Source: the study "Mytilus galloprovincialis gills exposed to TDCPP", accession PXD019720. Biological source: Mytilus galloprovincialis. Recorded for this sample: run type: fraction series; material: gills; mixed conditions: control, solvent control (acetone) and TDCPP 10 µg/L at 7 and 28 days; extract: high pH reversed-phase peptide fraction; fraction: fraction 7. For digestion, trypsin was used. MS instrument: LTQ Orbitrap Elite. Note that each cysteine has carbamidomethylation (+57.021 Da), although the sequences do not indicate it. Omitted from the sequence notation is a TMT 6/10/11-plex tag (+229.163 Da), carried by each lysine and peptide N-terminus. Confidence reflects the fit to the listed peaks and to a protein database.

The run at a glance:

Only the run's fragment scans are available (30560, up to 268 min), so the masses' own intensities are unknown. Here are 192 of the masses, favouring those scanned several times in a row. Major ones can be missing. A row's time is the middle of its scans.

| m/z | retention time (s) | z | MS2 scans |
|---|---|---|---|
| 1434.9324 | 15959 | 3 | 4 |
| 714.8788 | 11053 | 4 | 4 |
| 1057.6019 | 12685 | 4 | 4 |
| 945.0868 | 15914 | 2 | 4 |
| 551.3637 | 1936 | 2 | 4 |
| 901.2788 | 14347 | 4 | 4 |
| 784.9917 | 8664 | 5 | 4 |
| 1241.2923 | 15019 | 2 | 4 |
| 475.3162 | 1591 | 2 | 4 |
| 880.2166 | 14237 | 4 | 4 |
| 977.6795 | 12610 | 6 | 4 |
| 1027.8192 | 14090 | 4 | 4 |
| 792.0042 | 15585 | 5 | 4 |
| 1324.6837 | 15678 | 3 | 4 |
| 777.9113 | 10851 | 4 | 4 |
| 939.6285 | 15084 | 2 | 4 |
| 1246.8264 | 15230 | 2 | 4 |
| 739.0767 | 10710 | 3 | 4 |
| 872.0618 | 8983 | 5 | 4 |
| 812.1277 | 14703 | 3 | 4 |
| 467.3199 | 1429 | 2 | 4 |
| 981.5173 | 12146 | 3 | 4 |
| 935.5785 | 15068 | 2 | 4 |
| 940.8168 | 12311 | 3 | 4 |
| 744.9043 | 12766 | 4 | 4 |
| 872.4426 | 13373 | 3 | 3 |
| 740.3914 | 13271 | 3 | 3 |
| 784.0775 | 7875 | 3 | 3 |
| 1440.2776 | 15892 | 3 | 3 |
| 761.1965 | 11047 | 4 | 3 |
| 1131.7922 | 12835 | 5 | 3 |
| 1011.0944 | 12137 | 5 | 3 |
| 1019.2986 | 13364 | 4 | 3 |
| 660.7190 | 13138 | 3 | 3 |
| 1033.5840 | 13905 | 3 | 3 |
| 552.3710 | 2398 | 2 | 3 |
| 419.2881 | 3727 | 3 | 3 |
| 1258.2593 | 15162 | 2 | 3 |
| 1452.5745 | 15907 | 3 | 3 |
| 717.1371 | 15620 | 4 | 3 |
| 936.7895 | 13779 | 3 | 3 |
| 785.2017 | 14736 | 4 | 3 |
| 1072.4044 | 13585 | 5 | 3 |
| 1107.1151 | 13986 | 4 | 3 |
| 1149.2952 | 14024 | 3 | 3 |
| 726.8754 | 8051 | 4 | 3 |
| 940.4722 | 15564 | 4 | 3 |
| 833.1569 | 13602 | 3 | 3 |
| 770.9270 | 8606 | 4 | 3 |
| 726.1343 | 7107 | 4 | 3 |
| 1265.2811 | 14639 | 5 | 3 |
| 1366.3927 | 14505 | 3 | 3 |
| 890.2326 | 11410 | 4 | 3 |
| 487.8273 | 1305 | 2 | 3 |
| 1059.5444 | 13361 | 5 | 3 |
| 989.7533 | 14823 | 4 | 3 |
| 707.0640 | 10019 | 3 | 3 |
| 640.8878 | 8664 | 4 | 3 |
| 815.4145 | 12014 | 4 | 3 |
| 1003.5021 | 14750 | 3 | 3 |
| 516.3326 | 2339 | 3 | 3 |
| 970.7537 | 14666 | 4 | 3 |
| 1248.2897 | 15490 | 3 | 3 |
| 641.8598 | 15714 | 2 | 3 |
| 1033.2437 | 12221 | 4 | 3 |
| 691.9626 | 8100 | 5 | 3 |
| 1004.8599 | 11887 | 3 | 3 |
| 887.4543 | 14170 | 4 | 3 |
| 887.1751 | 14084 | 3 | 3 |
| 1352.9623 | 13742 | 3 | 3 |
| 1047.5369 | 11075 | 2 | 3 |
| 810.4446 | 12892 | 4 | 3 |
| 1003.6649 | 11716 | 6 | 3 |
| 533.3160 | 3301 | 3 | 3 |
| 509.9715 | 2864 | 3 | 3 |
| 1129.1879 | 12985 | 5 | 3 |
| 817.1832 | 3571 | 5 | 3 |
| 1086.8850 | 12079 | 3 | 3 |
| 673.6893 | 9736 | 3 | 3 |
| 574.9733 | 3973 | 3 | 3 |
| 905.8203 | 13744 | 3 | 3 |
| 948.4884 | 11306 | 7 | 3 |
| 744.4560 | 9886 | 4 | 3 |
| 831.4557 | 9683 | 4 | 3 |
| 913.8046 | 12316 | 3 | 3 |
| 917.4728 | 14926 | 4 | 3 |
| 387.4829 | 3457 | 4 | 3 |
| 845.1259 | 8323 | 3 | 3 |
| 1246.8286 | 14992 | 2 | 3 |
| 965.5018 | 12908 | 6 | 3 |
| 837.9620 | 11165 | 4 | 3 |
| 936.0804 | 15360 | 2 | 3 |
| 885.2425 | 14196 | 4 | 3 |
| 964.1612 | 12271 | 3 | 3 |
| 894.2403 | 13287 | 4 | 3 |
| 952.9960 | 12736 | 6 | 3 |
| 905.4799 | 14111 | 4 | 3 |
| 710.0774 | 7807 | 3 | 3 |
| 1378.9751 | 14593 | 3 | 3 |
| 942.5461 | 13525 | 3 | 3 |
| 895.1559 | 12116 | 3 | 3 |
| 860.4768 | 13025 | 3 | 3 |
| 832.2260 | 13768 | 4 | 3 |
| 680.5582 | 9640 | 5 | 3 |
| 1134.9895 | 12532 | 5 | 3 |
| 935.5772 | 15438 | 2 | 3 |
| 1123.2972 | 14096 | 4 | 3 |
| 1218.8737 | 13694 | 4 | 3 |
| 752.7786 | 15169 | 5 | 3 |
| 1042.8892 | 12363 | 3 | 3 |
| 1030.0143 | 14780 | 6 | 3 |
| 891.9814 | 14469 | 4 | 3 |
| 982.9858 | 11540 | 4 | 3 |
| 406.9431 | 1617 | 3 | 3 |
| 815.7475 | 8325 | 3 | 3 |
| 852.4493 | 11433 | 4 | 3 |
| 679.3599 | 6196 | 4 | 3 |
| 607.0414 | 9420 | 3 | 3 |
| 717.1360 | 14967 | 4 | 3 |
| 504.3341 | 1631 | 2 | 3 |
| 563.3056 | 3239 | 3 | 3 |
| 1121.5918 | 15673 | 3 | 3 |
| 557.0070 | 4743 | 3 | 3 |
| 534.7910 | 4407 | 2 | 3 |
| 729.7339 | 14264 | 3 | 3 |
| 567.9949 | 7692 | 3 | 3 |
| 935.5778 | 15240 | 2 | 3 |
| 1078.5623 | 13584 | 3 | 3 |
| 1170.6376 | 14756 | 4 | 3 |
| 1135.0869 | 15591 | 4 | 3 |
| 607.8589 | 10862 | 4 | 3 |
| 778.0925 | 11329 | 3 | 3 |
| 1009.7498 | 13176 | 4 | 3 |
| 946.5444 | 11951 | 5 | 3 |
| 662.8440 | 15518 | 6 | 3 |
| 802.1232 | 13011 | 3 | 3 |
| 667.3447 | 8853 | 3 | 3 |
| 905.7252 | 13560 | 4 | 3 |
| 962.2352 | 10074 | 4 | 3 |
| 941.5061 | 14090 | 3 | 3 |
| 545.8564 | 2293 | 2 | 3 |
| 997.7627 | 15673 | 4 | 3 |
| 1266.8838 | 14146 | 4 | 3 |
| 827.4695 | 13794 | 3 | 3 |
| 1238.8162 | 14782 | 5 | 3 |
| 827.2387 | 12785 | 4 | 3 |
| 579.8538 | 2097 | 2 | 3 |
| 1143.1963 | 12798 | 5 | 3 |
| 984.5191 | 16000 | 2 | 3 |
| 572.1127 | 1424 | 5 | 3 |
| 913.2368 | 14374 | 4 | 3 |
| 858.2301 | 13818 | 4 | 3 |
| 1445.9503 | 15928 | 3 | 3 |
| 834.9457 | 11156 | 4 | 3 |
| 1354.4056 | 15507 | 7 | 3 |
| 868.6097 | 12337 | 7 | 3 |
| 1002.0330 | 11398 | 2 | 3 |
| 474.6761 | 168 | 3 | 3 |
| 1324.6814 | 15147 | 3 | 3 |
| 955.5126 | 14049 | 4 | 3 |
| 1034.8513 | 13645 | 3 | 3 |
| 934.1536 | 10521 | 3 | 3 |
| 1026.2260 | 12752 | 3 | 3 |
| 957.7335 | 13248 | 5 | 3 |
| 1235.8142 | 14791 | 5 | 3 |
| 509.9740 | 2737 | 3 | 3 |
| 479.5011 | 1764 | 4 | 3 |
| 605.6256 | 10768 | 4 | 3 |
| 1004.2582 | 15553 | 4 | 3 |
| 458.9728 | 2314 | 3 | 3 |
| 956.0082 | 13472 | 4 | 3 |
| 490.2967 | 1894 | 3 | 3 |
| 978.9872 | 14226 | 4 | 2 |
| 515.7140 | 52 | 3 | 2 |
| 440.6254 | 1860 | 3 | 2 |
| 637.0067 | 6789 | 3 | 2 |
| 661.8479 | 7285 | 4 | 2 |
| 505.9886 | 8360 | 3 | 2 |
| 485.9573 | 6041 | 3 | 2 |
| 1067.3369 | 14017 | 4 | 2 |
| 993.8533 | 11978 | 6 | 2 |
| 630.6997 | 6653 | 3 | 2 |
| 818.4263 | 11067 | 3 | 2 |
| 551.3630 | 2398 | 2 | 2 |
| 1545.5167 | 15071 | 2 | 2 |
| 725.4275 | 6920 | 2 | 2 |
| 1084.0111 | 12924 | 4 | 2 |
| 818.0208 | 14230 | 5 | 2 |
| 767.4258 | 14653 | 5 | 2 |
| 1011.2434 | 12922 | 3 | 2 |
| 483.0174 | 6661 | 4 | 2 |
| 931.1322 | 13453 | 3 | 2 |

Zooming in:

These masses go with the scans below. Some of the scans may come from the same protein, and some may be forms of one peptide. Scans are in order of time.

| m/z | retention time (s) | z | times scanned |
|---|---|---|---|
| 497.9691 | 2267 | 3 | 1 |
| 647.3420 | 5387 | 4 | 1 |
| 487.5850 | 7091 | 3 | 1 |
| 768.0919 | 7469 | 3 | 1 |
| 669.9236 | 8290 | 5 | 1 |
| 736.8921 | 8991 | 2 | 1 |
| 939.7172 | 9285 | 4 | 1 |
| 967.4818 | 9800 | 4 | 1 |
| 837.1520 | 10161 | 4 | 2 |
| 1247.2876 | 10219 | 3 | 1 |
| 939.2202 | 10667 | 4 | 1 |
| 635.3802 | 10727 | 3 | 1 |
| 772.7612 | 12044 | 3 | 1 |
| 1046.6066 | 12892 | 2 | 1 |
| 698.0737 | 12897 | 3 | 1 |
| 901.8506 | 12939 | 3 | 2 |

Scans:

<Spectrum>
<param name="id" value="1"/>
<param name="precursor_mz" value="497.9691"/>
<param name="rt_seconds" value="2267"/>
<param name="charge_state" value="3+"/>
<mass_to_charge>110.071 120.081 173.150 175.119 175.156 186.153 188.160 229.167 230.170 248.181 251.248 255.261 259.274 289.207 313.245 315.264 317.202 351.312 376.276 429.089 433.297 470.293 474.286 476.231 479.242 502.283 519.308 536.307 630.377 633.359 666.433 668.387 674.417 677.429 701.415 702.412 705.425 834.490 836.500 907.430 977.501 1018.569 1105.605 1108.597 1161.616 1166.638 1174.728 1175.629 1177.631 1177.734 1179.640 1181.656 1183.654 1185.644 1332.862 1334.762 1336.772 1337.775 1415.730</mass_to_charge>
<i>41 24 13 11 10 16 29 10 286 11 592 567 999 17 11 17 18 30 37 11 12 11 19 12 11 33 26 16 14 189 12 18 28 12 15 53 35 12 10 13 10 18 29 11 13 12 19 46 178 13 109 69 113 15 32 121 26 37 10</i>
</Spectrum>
Interpretation: SGQKPCK
ID confidence: highly likely, 90%
From: TLDc domain-containing protein (MGAL_10B090142, A0A8B6D4H3)
Fragment annotation: 230.17 (whole tag), 633.36 (y3), 376.28 (y1), 502.28 (b3), 474.29 (a3), 317.20 (b1), 289.21 (a1), 536.31 (y2)

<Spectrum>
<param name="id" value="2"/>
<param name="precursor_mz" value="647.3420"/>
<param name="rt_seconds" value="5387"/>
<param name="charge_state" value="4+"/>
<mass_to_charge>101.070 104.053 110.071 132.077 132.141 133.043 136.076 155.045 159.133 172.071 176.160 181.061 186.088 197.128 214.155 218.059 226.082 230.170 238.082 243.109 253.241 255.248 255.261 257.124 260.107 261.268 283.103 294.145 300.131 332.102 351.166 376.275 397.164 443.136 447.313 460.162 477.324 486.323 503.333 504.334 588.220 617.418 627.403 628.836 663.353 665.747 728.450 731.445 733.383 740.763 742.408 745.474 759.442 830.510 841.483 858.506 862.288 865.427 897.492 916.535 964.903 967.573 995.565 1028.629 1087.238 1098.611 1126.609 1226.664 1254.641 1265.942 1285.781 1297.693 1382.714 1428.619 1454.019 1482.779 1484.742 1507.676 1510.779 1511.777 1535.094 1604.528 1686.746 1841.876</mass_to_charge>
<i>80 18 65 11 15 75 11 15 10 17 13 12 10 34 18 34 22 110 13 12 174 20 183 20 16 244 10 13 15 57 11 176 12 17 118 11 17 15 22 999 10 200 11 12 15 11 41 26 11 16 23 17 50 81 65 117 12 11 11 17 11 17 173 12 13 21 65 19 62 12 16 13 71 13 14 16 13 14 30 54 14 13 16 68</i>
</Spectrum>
Interpretation: MREIVHMQAGQCGNQIGAK
ID confidence: almost certain, 99%
From: a variant or close relative of Tubulin beta chain (MGAL_10B065237, A0A8B6EYF6)
Fragment annotation: 504.33 (y3), 617.42 (y4), 376.28 (y1), 995.57 (b6), 447.31 (y2), 858.51 (b5), 230.17 (whole tag), 830.51 (a5), 101.07 (immonium Q), 133.04 (immonium C(cam)), 1382.71 (b10), 1841.88 (b14), 1126.61 (b7), 110.07 (immonium H), 841.48 (b5-NH3), 332.10 (internal CGN), 1511.78 (b11 isotope), 759.44 (b4), 728.45 (y5-NH3), 218.06 (internal CG), 1510.78 (b11), 731.45 (a4), 742.41 (b4-NH3), 1098.61 (a7), 257.12 (internal QAG), 104.05 (immonium M), 172.07 (internal GN), 916.54 (y7), 745.47 (y5), 967.57 (a6), 260.11 (internal MQ), 1482.78 (a11), 486.32 (y3-H2O), 663.35 (b9^2+), 300.13 (internal GNQ), 243.11 (internal NQ), 397.16 (internal HMQ), 460.16 (internal QCGN), 186.09 (internal GQ)

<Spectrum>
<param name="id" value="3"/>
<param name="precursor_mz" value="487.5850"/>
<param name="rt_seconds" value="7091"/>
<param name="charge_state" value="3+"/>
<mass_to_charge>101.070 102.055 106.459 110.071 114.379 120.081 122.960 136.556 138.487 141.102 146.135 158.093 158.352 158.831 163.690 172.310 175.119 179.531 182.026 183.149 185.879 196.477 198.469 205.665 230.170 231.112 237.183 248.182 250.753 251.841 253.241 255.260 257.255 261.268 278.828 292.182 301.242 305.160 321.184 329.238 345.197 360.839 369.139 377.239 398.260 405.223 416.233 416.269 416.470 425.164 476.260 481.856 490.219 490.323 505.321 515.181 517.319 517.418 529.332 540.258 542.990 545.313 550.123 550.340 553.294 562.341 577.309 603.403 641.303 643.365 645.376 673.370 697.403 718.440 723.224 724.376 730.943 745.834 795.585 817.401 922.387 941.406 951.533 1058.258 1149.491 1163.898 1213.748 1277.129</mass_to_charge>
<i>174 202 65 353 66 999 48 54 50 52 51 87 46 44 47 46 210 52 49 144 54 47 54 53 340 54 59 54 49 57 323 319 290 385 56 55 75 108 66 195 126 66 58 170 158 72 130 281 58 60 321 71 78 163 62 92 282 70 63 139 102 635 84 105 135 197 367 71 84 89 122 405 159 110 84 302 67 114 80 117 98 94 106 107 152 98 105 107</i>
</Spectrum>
Interpretation: VSEQFTAM(+15.99)FR
ID confidence: almost certain, 99%
From: Tubulin beta chain (MGAL_10B065237, A0A8B6EYF6)
Fragment annotation: 120.08 (immonium F), 545.31 (b3), 673.37 (b4), 577.31 (y5-CH4SO), 230.17 (whole tag), 476.26 (y4-CH4SO), 724.38 (y6-CH4SO), 517.32 (a3), 416.27 (b2), 175.12 (y1), 102.06 (immonium E), 329.24 (b1), 101.07 (immonium Q), 398.26 (b2-H2O), 540.26 (y4), 645.38 (a4), 305.16 (y2-NH3), 158.09 (y1-NH3), 641.30 (y5), 301.24 (a1), 405.22 (y3-CH4SO)

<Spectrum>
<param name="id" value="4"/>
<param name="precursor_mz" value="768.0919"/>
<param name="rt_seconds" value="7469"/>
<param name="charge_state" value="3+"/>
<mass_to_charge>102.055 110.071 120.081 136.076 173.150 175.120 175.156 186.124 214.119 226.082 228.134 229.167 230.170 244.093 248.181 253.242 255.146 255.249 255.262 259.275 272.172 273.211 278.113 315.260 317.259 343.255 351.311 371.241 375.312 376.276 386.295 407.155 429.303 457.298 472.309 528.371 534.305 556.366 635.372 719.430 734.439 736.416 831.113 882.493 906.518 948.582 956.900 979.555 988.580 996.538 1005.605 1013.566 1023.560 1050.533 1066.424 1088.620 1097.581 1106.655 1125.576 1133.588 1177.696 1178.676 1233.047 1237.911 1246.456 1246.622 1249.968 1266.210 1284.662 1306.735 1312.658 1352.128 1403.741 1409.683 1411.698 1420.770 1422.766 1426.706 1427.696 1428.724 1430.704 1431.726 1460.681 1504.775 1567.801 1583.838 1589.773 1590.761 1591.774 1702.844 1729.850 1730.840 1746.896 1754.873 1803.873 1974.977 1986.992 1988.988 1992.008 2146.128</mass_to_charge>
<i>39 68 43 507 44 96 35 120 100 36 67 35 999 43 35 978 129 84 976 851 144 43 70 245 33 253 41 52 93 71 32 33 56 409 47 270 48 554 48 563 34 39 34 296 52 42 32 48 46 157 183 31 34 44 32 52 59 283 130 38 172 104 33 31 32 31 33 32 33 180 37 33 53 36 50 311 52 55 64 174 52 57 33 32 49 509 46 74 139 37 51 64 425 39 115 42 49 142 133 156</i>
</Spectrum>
Interpretation: INVYYNEATGGKYVPR
ID confidence: almost certain, 99%
From: Tubulin beta chain (MGAL_10B065237, A0A8B6EYF6)
Fragment annotation: 230.17 (whole tag), 719.43 (b4), 556.37 (b3), 1583.84 (y12), 136.08 (immonium Y), 1746.90 (y13), 457.30 (b2), 1420.77 (y11), 882.49 (b5), 1106.66 (y8), 528.37 (a3), 343.26 (b1), 315.26 (a1), 1005.61 (y7), 1306.74 (y10), 1177.70 (y9), 996.54 (b6), 272.17 (y2), 1125.58 (b7), 255.15 (y2-NH3), 186.12 (y3^2+), 214.12 (internal NV), 175.12 (y1), 278.11 (internal YN), 1097.58 (a7), 429.30 (a2), 1403.74 (y11-NH3), 371.24 (y3), 1411.70 (b11), 635.37 (internal GGKY), 534.31 (y4), 472.31 (internal GGK), 988.58 (y7-NH3), 244.09 (internal NE), 948.58 (y6), 102.06 (immonium E), 226.08 (internal NE-H2O), 407.16 (internal YNE)

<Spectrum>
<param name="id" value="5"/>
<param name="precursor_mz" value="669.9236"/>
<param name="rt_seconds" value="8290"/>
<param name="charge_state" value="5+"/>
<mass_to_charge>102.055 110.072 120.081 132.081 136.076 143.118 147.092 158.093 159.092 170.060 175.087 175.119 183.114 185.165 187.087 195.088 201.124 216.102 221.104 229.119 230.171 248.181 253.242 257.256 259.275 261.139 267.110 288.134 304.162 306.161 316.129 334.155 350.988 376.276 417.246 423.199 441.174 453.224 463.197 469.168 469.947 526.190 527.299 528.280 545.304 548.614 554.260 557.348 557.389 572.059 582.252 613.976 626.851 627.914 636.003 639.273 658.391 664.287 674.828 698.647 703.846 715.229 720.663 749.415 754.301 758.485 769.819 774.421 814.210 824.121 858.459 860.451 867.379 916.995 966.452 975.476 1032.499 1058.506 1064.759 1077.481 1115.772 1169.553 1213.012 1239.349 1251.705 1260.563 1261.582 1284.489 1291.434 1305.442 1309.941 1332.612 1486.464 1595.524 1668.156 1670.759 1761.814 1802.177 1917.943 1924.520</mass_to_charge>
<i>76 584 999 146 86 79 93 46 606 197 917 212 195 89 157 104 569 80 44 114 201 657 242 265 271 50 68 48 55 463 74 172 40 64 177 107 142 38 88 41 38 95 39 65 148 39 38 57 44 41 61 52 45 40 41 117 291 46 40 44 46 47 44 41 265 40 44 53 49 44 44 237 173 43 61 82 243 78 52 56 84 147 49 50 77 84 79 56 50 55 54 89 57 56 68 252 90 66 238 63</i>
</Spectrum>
Interpretation: FWEVISDEHGIDPTGTYHGDSDLQLER
ID confidence: highly likely, 90%
From: Tubulin beta chain (MGAL_10B065237, A0A8B6EYF6)
Fragment annotation: 120.08 (immonium F), 159.09 (immonium W), 110.07 (immonium H), 658.39 (y5), 1670.76 (y15-H2O), 1032.50 (y9), 860.45 (y7), 175.12 (y1), 230.17 (whole tag), 417.25 (y3), 545.30 (y4), 1169.55 (y10), 423.20 (internal HGID), 1332.61 (y11), 136.08 (immonium Y), 975.48 (y8), 102.06 (immonium E), 528.28 (y4-NH3), 304.16 (y2), 158.09 (y1-NH3), 469.17 (internal SDEH), 527.30 (y4-H2O)

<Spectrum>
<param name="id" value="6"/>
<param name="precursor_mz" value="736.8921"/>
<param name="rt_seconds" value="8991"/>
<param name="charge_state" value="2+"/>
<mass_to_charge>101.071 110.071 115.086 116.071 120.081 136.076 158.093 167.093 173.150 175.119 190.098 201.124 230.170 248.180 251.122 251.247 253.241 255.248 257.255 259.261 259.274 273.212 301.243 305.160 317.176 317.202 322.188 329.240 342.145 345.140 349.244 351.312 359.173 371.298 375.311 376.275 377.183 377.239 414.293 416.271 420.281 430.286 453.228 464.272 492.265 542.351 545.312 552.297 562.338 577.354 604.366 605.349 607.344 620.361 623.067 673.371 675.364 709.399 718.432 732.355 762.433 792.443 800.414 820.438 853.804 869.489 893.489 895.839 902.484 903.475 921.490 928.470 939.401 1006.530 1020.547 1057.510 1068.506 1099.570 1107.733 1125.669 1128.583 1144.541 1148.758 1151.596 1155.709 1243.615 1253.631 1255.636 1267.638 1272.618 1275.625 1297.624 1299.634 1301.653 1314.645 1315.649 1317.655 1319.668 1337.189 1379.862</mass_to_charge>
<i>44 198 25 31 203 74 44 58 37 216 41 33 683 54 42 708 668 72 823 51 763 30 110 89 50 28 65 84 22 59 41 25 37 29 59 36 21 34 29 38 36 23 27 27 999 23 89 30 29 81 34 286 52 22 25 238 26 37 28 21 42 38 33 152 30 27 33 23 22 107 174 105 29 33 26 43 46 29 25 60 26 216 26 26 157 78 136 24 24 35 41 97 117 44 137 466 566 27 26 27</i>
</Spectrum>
Interpretation: VSEQFTVMFR
ID confidence: almost certain, 99%
From: a variant or close relative of Tubulin beta chain (MGAL_10B065237, A0A8B6EYF6)
Fragment annotation: 230.17 (whole tag), 673.37 (b4), 1144.54 (y9), 175.12 (y1), 120.08 (immonium F), 921.49 (b6), 820.44 (b5), 301.24 (a1), 903.48 (b6-H2O), 928.47 (y7), 545.31 (b3), 305.16 (y2-NH3), 329.24 (b1), 322.19 (y2), 158.09 (y1-NH3), 101.07 (immonium Q), 1057.51 (y8), 792.44 (a5), 416.27 (b2), 893.49 (a6), 800.41 (y6), 552.30 (y4), 453.23 (y3), 1020.55 (b7), 1151.60 (b8)

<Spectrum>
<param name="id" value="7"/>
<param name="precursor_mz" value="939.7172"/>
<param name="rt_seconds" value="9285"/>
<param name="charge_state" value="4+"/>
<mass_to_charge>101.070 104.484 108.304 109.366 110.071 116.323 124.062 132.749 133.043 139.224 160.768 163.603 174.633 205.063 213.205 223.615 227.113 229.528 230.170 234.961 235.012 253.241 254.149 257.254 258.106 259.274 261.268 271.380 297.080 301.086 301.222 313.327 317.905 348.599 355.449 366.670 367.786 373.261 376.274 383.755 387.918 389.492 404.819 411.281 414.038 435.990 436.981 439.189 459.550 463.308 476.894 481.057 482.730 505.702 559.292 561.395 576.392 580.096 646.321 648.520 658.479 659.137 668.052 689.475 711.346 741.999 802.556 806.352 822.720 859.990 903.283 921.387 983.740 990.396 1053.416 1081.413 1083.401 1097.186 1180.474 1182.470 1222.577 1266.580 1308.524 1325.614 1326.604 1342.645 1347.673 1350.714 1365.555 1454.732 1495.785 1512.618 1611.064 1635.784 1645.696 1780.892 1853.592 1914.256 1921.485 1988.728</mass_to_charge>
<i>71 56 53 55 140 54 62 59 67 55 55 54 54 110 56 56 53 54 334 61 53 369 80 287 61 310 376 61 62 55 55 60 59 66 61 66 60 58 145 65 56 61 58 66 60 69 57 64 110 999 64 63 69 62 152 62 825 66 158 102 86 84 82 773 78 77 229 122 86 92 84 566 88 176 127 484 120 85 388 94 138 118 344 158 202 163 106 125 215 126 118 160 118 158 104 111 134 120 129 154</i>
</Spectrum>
Interpretation: EAESCDCVQGFQLTHSLGGGTGAGM(+15.99)GTLLISK
ID confidence: highly likely, 90%
From: a variant or close relative of Tubulin beta chain (MGAL_10B065237, A0A8B6EYF6)
Fragment annotation: 463.31 (y2), 576.39 (y3), 689.48 (y4), 921.39 (b6), 1081.41 (b7), 1180.47 (b8), 1308.52 (b9), 230.17 (whole tag), 802.56 (y5), 1365.56 (b10), 1512.62 (b11), 646.32 (b4), 559.29 (b3), 376.27 (y1), 110.07 (immonium H), 1053.42 (a7), 806.35 (b5), 205.06 (internal GM(+15.99)), 101.07 (immonium Q), 133.04 (immonium C(cam))

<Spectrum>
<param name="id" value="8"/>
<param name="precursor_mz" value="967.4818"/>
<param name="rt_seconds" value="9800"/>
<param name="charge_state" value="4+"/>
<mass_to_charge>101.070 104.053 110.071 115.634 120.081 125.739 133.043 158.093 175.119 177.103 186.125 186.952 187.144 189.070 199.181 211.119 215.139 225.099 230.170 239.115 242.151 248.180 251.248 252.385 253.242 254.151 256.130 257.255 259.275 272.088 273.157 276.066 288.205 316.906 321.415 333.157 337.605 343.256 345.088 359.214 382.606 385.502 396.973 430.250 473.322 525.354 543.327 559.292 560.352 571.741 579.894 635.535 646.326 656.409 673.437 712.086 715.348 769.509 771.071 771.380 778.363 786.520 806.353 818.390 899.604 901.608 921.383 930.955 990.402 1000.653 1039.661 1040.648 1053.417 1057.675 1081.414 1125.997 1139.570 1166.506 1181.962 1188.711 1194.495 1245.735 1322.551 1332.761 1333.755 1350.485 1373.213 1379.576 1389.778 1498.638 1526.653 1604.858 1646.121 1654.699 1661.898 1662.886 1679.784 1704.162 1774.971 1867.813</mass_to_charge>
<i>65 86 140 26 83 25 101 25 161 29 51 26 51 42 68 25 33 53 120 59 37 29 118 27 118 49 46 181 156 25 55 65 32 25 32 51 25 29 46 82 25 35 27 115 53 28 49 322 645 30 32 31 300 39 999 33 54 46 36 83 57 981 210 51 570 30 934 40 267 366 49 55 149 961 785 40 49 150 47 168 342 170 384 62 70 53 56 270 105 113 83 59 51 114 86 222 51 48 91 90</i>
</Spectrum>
Interpretation: EAESCDCLQGFQLTHSLGGGTGAGMGTLLISKI
ID confidence: highly likely, 85%
From: a variant or close relative of Tubulin beta chain (MGAL_10B065237, A0A8B6EYF6)
Fragment annotation: 921.38 (b6), 1081.41 (b7), 1322.55 (b9), 1194.50 (b8), 559.29 (b3), 646.33 (b4), 1379.58 (b10), 806.35 (b5), 1166.51 (a8), 1053.42 (a7), 110.07 (immonium H), 230.17 (whole tag), 430.25 (b2), 1654.70 (b12), 133.04 (immonium C(cam)), 104.05 (immonium M), 120.08 (immonium F), 1526.65 (b11), 359.21 (b1), 101.07 (immonium Q), 778.36 (a5), 333.16 (internal QGF)

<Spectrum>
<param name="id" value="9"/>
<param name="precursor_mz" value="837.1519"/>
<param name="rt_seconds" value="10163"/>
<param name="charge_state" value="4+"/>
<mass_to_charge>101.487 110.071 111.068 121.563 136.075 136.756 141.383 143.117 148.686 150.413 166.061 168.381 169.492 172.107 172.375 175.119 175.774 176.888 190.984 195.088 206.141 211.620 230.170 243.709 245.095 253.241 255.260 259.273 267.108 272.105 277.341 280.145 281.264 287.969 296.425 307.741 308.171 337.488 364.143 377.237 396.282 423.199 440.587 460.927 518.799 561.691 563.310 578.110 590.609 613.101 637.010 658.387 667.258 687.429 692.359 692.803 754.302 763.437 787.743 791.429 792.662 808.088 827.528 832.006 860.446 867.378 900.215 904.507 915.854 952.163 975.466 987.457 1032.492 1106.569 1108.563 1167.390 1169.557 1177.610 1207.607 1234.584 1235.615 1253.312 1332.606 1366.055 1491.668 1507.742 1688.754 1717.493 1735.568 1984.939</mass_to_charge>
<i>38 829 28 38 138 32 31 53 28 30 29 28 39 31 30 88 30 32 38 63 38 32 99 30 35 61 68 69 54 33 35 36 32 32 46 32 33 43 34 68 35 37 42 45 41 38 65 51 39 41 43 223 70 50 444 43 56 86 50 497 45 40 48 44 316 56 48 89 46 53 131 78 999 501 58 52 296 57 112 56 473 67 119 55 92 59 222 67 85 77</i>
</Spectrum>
Same neutral mass as scan 5, at another charge, but 31 min later. The peaks in common include that scan's y1, y5, y7, y8, y9, y10 and y11.
Interpretation: FWEVISDEHGIDPTGTYHGDSDLQLER
ID confidence: almost certain, 99%
From: Tubulin beta chain (MGAL_10B065237, A0A8B6EYF6)
Fragment annotation: 1032.49 (y9), 110.07 (immonium H), 1106.57 (b7), 791.43 (b4), 1235.62 (b8), 692.36 (b3), 860.45 (y7), 1169.56 (y10), 658.39 (y5), 1688.75 (y15), 136.08 (immonium Y), 975.47 (y8), 1332.61 (y11), 230.17 (whole tag), 904.51 (b5), 175.12 (y1), 987.46 (y18^2+), 377.24 (b1), 563.31 (b2), 195.09 (internal HG), 1234.58 (b20-H2O^2+), 267.11 (internal EH), 423.20 (internal HGID), 308.17 (internal HGI)

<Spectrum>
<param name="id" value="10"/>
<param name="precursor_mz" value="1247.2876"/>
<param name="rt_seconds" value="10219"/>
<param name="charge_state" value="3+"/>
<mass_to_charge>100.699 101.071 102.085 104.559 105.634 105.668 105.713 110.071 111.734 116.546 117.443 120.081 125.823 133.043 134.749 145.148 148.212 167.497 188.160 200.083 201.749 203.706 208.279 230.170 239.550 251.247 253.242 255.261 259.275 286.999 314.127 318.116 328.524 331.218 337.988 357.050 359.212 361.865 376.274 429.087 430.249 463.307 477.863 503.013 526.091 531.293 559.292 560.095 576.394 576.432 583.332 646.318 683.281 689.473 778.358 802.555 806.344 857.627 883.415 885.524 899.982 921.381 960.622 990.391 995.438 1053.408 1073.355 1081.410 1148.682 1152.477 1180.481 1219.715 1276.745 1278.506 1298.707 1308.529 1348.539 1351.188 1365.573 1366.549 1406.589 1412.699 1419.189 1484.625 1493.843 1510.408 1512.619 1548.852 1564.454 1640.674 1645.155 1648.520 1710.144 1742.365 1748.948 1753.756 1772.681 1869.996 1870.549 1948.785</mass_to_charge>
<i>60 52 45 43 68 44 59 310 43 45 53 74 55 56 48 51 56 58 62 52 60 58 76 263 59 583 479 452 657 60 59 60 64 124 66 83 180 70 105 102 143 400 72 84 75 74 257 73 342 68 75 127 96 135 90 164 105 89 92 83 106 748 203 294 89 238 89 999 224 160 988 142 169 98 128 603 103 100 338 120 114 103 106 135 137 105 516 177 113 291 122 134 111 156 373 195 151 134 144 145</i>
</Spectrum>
Relative to scan 7, the neutral mass is about 16.00 Da lighter. Recurring here: that scan's b9, b10, b11, y1, y2, y3, y4 and y5.
Interpretation: EAESCDCVQGFQLTHSLGGGTGAGMGTLLISK
ID confidence: almost certain, 99%
From: a variant or close relative of Tubulin beta chain (MGAL_10B065237, A0A8B6EYF6)
Fragment annotation: 1081.41 (b7), 1180.48 (b8), 921.38 (b6), 1308.53 (b9), 1512.62 (b11), 463.31 (y2), 1748.95 (y17), 576.39 (y3), 1365.57 (b10), 110.07 (immonium H), 1640.67 (b12), 230.17 (whole tag), 559.29 (b3), 1053.41 (a7), 1148.68 (y9), 960.62 (y7), 1753.76 (b13), 359.21 (b1), 1548.85 (y15), 1276.75 (y11), 802.56 (y5), 1152.48 (a8), 430.25 (b2), 1219.72 (y10), 1484.63 (a11), 689.47 (y4), 646.32 (b4), 331.22 (a1), 806.34 (b5), 376.27 (y1), 1348.54 (b10-NH3), 778.36 (a5), 120.08 (immonium F), 531.29 (a3), 133.04 (immonium C(cam)), 101.07 (immonium Q)

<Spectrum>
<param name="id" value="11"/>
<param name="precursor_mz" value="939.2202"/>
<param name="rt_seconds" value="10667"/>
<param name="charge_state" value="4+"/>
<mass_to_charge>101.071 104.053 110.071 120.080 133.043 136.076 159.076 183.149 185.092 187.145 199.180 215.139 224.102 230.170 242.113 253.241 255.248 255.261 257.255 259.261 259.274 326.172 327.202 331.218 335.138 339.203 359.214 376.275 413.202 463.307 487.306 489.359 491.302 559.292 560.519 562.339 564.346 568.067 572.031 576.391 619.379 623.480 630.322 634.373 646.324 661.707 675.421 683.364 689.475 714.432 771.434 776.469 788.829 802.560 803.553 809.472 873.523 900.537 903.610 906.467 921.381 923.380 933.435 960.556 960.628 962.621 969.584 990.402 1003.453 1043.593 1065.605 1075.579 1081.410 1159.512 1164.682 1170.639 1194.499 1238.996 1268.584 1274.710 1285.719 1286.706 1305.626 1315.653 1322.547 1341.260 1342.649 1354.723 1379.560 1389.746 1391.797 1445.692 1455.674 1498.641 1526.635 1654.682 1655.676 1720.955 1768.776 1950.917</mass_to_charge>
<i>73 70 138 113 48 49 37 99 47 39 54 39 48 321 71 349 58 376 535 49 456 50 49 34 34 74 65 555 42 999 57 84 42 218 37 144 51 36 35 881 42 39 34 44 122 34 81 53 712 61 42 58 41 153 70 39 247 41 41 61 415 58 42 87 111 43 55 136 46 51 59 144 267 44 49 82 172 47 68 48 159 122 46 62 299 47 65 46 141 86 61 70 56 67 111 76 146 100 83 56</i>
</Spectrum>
Compared with scan 8, the neutral mass is about 113.05 Da lighter. Recurring here: scan 8's b1, b3, b4, b6, b7, b8, b9 and b11.
Interpretation: EAESCDCLQGFQLTHSLGGGTGAGMGTLLISK
ID confidence: almost certain, 99%
From: a variant or close relative of Tubulin beta chain (MGAL_10B065237, A0A8B6EYF6)
Fragment annotation: 463.31 (y2), 576.39 (y3), 689.48 (y4), 376.28 (y1), 921.38 (b6), 230.17 (whole tag), 1322.55 (b9), 1081.41 (b7), 559.29 (b3), 1194.50 (b8), 802.56 (y5), 110.07 (immonium H), 646.32 (b4), 120.08 (immonium F), 960.63 (y7), 1526.64 (b11), 101.07 (immonium Q), 104.05 (immonium M), 1498.64 (a11), 359.21 (b1), 133.04 (immonium C(cam)), 1003.45 (b15^2+), 903.61 (y6), 187.15 (internal LT-CO), 215.14 (internal LT), 159.08 (internal GT), 331.22 (a1)

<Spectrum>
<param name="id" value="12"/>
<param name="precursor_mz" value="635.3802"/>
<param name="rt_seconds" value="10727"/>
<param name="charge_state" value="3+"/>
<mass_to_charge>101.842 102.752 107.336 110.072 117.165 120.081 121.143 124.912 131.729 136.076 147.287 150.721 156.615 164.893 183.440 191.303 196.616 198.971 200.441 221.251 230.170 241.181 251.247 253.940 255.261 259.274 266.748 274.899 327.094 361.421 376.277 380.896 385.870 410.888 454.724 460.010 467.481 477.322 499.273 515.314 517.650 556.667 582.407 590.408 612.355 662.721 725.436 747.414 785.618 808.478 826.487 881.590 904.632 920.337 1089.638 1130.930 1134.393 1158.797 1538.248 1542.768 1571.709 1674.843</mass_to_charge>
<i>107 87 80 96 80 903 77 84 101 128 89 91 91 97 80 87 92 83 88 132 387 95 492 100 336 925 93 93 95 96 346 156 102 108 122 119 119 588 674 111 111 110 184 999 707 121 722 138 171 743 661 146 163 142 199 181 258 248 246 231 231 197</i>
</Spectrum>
Interpretation: GPDLLTFQNVITK
ID confidence: almost certain, 99%
From: a variant or close relative of TLDc domain-containing protein (MGAL_10B090142, A0A8B6D4H3)
Fragment annotation: 590.41 (y3), 120.08 (immonium F), 808.48 (b6-H2O), 725.44 (b5), 612.36 (b4), 499.27 (b3), 826.49 (b6), 477.32 (y2), 230.17 (whole tag), 376.28 (y1)

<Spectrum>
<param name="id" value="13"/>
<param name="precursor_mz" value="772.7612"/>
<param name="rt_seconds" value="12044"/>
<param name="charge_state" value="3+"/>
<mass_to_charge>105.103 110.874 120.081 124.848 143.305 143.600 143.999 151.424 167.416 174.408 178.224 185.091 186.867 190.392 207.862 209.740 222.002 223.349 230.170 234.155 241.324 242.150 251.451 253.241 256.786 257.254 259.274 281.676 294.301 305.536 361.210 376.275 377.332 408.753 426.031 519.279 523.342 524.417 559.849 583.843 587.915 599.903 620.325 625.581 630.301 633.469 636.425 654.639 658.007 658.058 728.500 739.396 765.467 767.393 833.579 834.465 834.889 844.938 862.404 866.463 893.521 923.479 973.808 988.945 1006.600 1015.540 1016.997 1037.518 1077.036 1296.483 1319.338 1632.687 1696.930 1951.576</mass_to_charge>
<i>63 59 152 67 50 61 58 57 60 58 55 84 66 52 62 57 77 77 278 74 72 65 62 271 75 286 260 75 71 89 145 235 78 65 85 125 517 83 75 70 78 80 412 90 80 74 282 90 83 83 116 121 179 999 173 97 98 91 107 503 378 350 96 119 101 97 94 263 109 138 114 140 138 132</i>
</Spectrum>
Interpretation: MSATFVGNTTAIQELFK
ID confidence: almost certain, 99%
From: a variant or close relative of Tubulin beta chain (MGAL_10B065237, A0A8B6EYF6)
Fragment annotation: 767.39 (b5), 523.34 (y2), 866.46 (b6), 620.33 (b4), 893.52 (y5), 923.48 (b7), 636.43 (y3), 230.17 (whole tag), 1037.52 (b8), 376.28 (y1), 765.47 (y4), 120.08 (immonium F), 361.21 (b1), 1696.93 (y13), 519.28 (b3), 739.40 (a5), 1006.60 (y6), 242.15 (internal IQ)

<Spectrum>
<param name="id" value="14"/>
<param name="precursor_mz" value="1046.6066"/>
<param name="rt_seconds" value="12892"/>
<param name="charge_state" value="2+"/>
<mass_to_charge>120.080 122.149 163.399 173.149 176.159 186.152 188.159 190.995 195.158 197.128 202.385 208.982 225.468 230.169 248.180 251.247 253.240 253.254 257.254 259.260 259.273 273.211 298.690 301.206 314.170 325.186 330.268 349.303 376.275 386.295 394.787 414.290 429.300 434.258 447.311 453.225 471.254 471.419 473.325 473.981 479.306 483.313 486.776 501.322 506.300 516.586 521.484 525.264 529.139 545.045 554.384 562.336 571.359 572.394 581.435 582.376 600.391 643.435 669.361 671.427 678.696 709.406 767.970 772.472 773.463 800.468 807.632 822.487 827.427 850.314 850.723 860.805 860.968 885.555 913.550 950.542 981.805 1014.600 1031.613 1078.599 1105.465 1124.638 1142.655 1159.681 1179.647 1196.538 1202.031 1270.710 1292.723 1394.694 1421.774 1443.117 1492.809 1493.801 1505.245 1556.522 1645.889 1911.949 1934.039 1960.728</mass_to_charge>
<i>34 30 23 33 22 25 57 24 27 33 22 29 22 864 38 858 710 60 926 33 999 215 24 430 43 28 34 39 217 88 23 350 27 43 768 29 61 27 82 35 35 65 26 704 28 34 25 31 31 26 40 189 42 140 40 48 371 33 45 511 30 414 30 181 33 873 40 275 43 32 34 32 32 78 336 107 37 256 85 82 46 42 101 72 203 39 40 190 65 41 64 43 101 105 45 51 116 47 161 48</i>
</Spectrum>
Interpretation: ALSVAELTQQIFDAK
ID confidence: almost certain, 99%
From: a variant or close relative of Tubulin beta chain (MGAL_10B065237, A0A8B6EYF6)
Fragment annotation: 800.47 (b6), 230.17 (whole tag), 447.31 (y2), 501.32 (b3), 671.43 (b5), 301.21 (b1), 709.41 (y4), 600.39 (b4), 414.29 (b2), 913.55 (b7), 822.49 (y5), 1014.60 (b8), 376.28 (y1), 273.21 (a1), 1179.65 (y8), 1270.71 (b10), 562.34 (y3), 772.47 (a6), 572.39 (a4), 1645.89 (b13), 950.54 (y6), 1493.80 (y11 isotope), 1492.81 (y11), 1142.66 (b9), 386.30 (a2), 1078.60 (y7), 473.33 (a3), 885.56 (a7), 1292.72 (y9), 483.31 (b3-H2O), 1421.77 (y10), 471.25 (internal LTQQ), 582.38 (b4-H2O), 314.17 (internal AEL), 1124.64 (b9-H2O), 120.08 (immonium F), 643.44 (a5), 429.30 (y2-H2O)

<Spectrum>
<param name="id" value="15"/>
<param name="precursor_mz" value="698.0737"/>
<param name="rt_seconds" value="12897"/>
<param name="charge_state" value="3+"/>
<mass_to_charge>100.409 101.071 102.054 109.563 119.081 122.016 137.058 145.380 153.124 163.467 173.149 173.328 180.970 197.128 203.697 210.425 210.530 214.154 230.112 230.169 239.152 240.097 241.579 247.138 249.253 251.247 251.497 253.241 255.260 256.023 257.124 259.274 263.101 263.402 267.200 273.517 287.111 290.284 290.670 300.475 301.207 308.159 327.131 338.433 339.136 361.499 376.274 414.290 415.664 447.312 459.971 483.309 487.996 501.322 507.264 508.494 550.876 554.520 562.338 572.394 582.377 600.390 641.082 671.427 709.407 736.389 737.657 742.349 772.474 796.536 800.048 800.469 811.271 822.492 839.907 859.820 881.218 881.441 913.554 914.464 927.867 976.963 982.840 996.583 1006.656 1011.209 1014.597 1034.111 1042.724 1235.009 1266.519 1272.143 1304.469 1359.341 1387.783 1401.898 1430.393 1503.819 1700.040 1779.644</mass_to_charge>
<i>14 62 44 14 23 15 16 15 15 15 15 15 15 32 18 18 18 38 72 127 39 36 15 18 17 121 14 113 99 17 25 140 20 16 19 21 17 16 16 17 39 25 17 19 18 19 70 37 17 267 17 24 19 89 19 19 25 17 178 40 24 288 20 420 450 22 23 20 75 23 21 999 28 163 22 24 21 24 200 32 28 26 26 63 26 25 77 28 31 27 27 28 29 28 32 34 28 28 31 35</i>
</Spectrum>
Same neutral mass as scan 14, at another charge and at about the same time. The peaks in common include that scan's b6, b7, b8, y1, y2, y3, y4 and y5.
Interpretation: ALSVAELTQQIFDAK
ID confidence: almost certain, 99%
From: a variant or close relative of Tubulin beta chain (MGAL_10B065237, A0A8B6EYF6)
Fragment annotation: 800.47 (b6), 709.41 (y4), 671.43 (b5), 600.39 (b4), 447.31 (y2), 913.55 (b7), 562.34 (y3), 822.49 (y5), 230.17 (whole tag), 501.32 (b3), 1014.60 (b8), 772.47 (a6), 230.11 (internal TQ), 376.27 (y1), 996.58 (b8-H2O), 101.07 (immonium Q), 102.05 (immonium E), 572.39 (a4), 301.21 (b1), 414.29 (b2), 257.12 (internal QQ), 483.31 (b3-H2O), 582.38 (b4-H2O), 263.10 (internal FD)

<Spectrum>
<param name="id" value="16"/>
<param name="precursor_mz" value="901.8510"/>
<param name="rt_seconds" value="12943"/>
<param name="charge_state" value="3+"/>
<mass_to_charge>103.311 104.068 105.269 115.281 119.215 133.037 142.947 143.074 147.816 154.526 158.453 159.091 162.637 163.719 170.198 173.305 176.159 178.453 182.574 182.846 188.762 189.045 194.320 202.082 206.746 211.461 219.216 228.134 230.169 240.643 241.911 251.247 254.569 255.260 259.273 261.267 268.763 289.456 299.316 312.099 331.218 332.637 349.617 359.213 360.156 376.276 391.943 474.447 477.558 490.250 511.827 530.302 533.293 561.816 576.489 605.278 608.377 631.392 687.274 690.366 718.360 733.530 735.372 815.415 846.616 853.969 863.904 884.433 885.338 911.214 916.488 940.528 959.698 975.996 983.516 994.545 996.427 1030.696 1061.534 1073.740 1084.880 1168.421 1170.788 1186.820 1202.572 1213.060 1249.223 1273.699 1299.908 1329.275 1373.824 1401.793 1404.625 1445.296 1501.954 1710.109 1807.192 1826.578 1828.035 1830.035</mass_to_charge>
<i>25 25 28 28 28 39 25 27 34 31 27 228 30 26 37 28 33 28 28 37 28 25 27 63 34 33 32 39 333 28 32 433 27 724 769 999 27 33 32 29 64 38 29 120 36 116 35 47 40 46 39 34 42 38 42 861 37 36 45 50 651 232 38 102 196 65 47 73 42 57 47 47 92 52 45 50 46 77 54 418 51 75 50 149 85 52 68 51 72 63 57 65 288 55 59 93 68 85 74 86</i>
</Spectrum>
Interpretation: EMDLPSWNSDLLNLLKK
ID confidence: almost certain, 99%
From: TLDc domain-containing protein (MGAL_10B090142, A0A8B6D4H3)
Fragment annotation: 605.28 (b3), 718.36 (b4), 1073.74 (y5), 230.17 (whole tag), 1404.63 (b10), 733.53 (y2), 159.09 (immonium W), 846.62 (y3), 1186.82 (y6), 359.21 (b1), 376.28 (y1), 815.42 (b5), 959.70 (y4), 1202.57 (b8), 884.43 (b6-H2O), 1299.91 (y7), 331.22 (a1), 1501.95 (y9), 690.37 (a4), 490.25 (b2), 687.27 (internal PSWNSD), 360.16 (internal MDL)

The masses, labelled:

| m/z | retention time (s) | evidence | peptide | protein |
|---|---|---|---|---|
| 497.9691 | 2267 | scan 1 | SGQKPCK | TLDc domain-containing protein (A0A8B6D4H3) |
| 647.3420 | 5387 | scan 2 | MREIVHMQAGQCGNQIGAK | a variant or close relative of Tubulin beta chain (A0A8B6EYF6) |
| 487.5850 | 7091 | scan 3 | VSEQFTAM(+15.99)FR | Tubulin beta chain (A0A8B6EYF6) |
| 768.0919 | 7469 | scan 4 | INVYYNEATGGKYVPR | Tubulin beta chain (A0A8B6EYF6) |
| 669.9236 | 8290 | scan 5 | FWEVISDEHGIDPTGTYHGDSDLQLER | Tubulin beta chain (A0A8B6EYF6) |
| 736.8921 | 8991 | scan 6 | VSEQFTVMFR | a variant or close relative of Tubulin beta chain (A0A8B6EYF6) |
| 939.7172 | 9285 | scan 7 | EAESCDCVQGFQLTHSLGGGTGAGM(+15.99)GTLLISK | a variant or close relative of Tubulin beta chain (A0A8B6EYF6) |
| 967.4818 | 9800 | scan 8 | EAESCDCLQGFQLTHSLGGGTGAGMGTLLISKI | a variant or close relative of Tubulin beta chain (A0A8B6EYF6) |
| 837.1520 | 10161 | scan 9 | FWEVISDEHGIDPTGTYHGDSDLQLER | Tubulin beta chain (A0A8B6EYF6) |
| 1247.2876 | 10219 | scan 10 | EAESCDCVQGFQLTHSLGGGTGAGMGTLLISK | a variant or close relative of Tubulin beta chain (A0A8B6EYF6) |
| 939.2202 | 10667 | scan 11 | EAESCDCLQGFQLTHSLGGGTGAGMGTLLISK | a variant or close relative of Tubulin beta chain (A0A8B6EYF6) |
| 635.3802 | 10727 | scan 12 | GPDLLTFQNVITK | a variant or close relative of TLDc domain-containing protein (A0A8B6D4H3) |
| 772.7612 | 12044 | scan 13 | MSATFVGNTTAIQELFK | a variant or close relative of Tubulin beta chain (A0A8B6EYF6) |
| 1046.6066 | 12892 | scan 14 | ALSVAELTQQIFDAK | a variant or close relative of Tubulin beta chain (A0A8B6EYF6) |
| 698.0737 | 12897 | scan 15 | ALSVAELTQQIFDAK | a variant or close relative of Tubulin beta chain (A0A8B6EYF6) |
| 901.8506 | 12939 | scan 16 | EMDLPSWNSDLLNLLKK | TLDc domain-containing protein (A0A8B6D4H3) |

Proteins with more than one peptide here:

- Scans 1, 12 and 16: 3 peptides of TLDc domain-containing protein (MGAL_10B090142, A0A8B6D4H3) or of its close relatives.
- Scans 2, 3, 4, 5, 6, 7, 8, 9, 10, 11, 13, 14 and 15: 10 peptides of Tubulin beta chain (MGAL_10B065237, A0A8B6EYF6) or of its close relatives.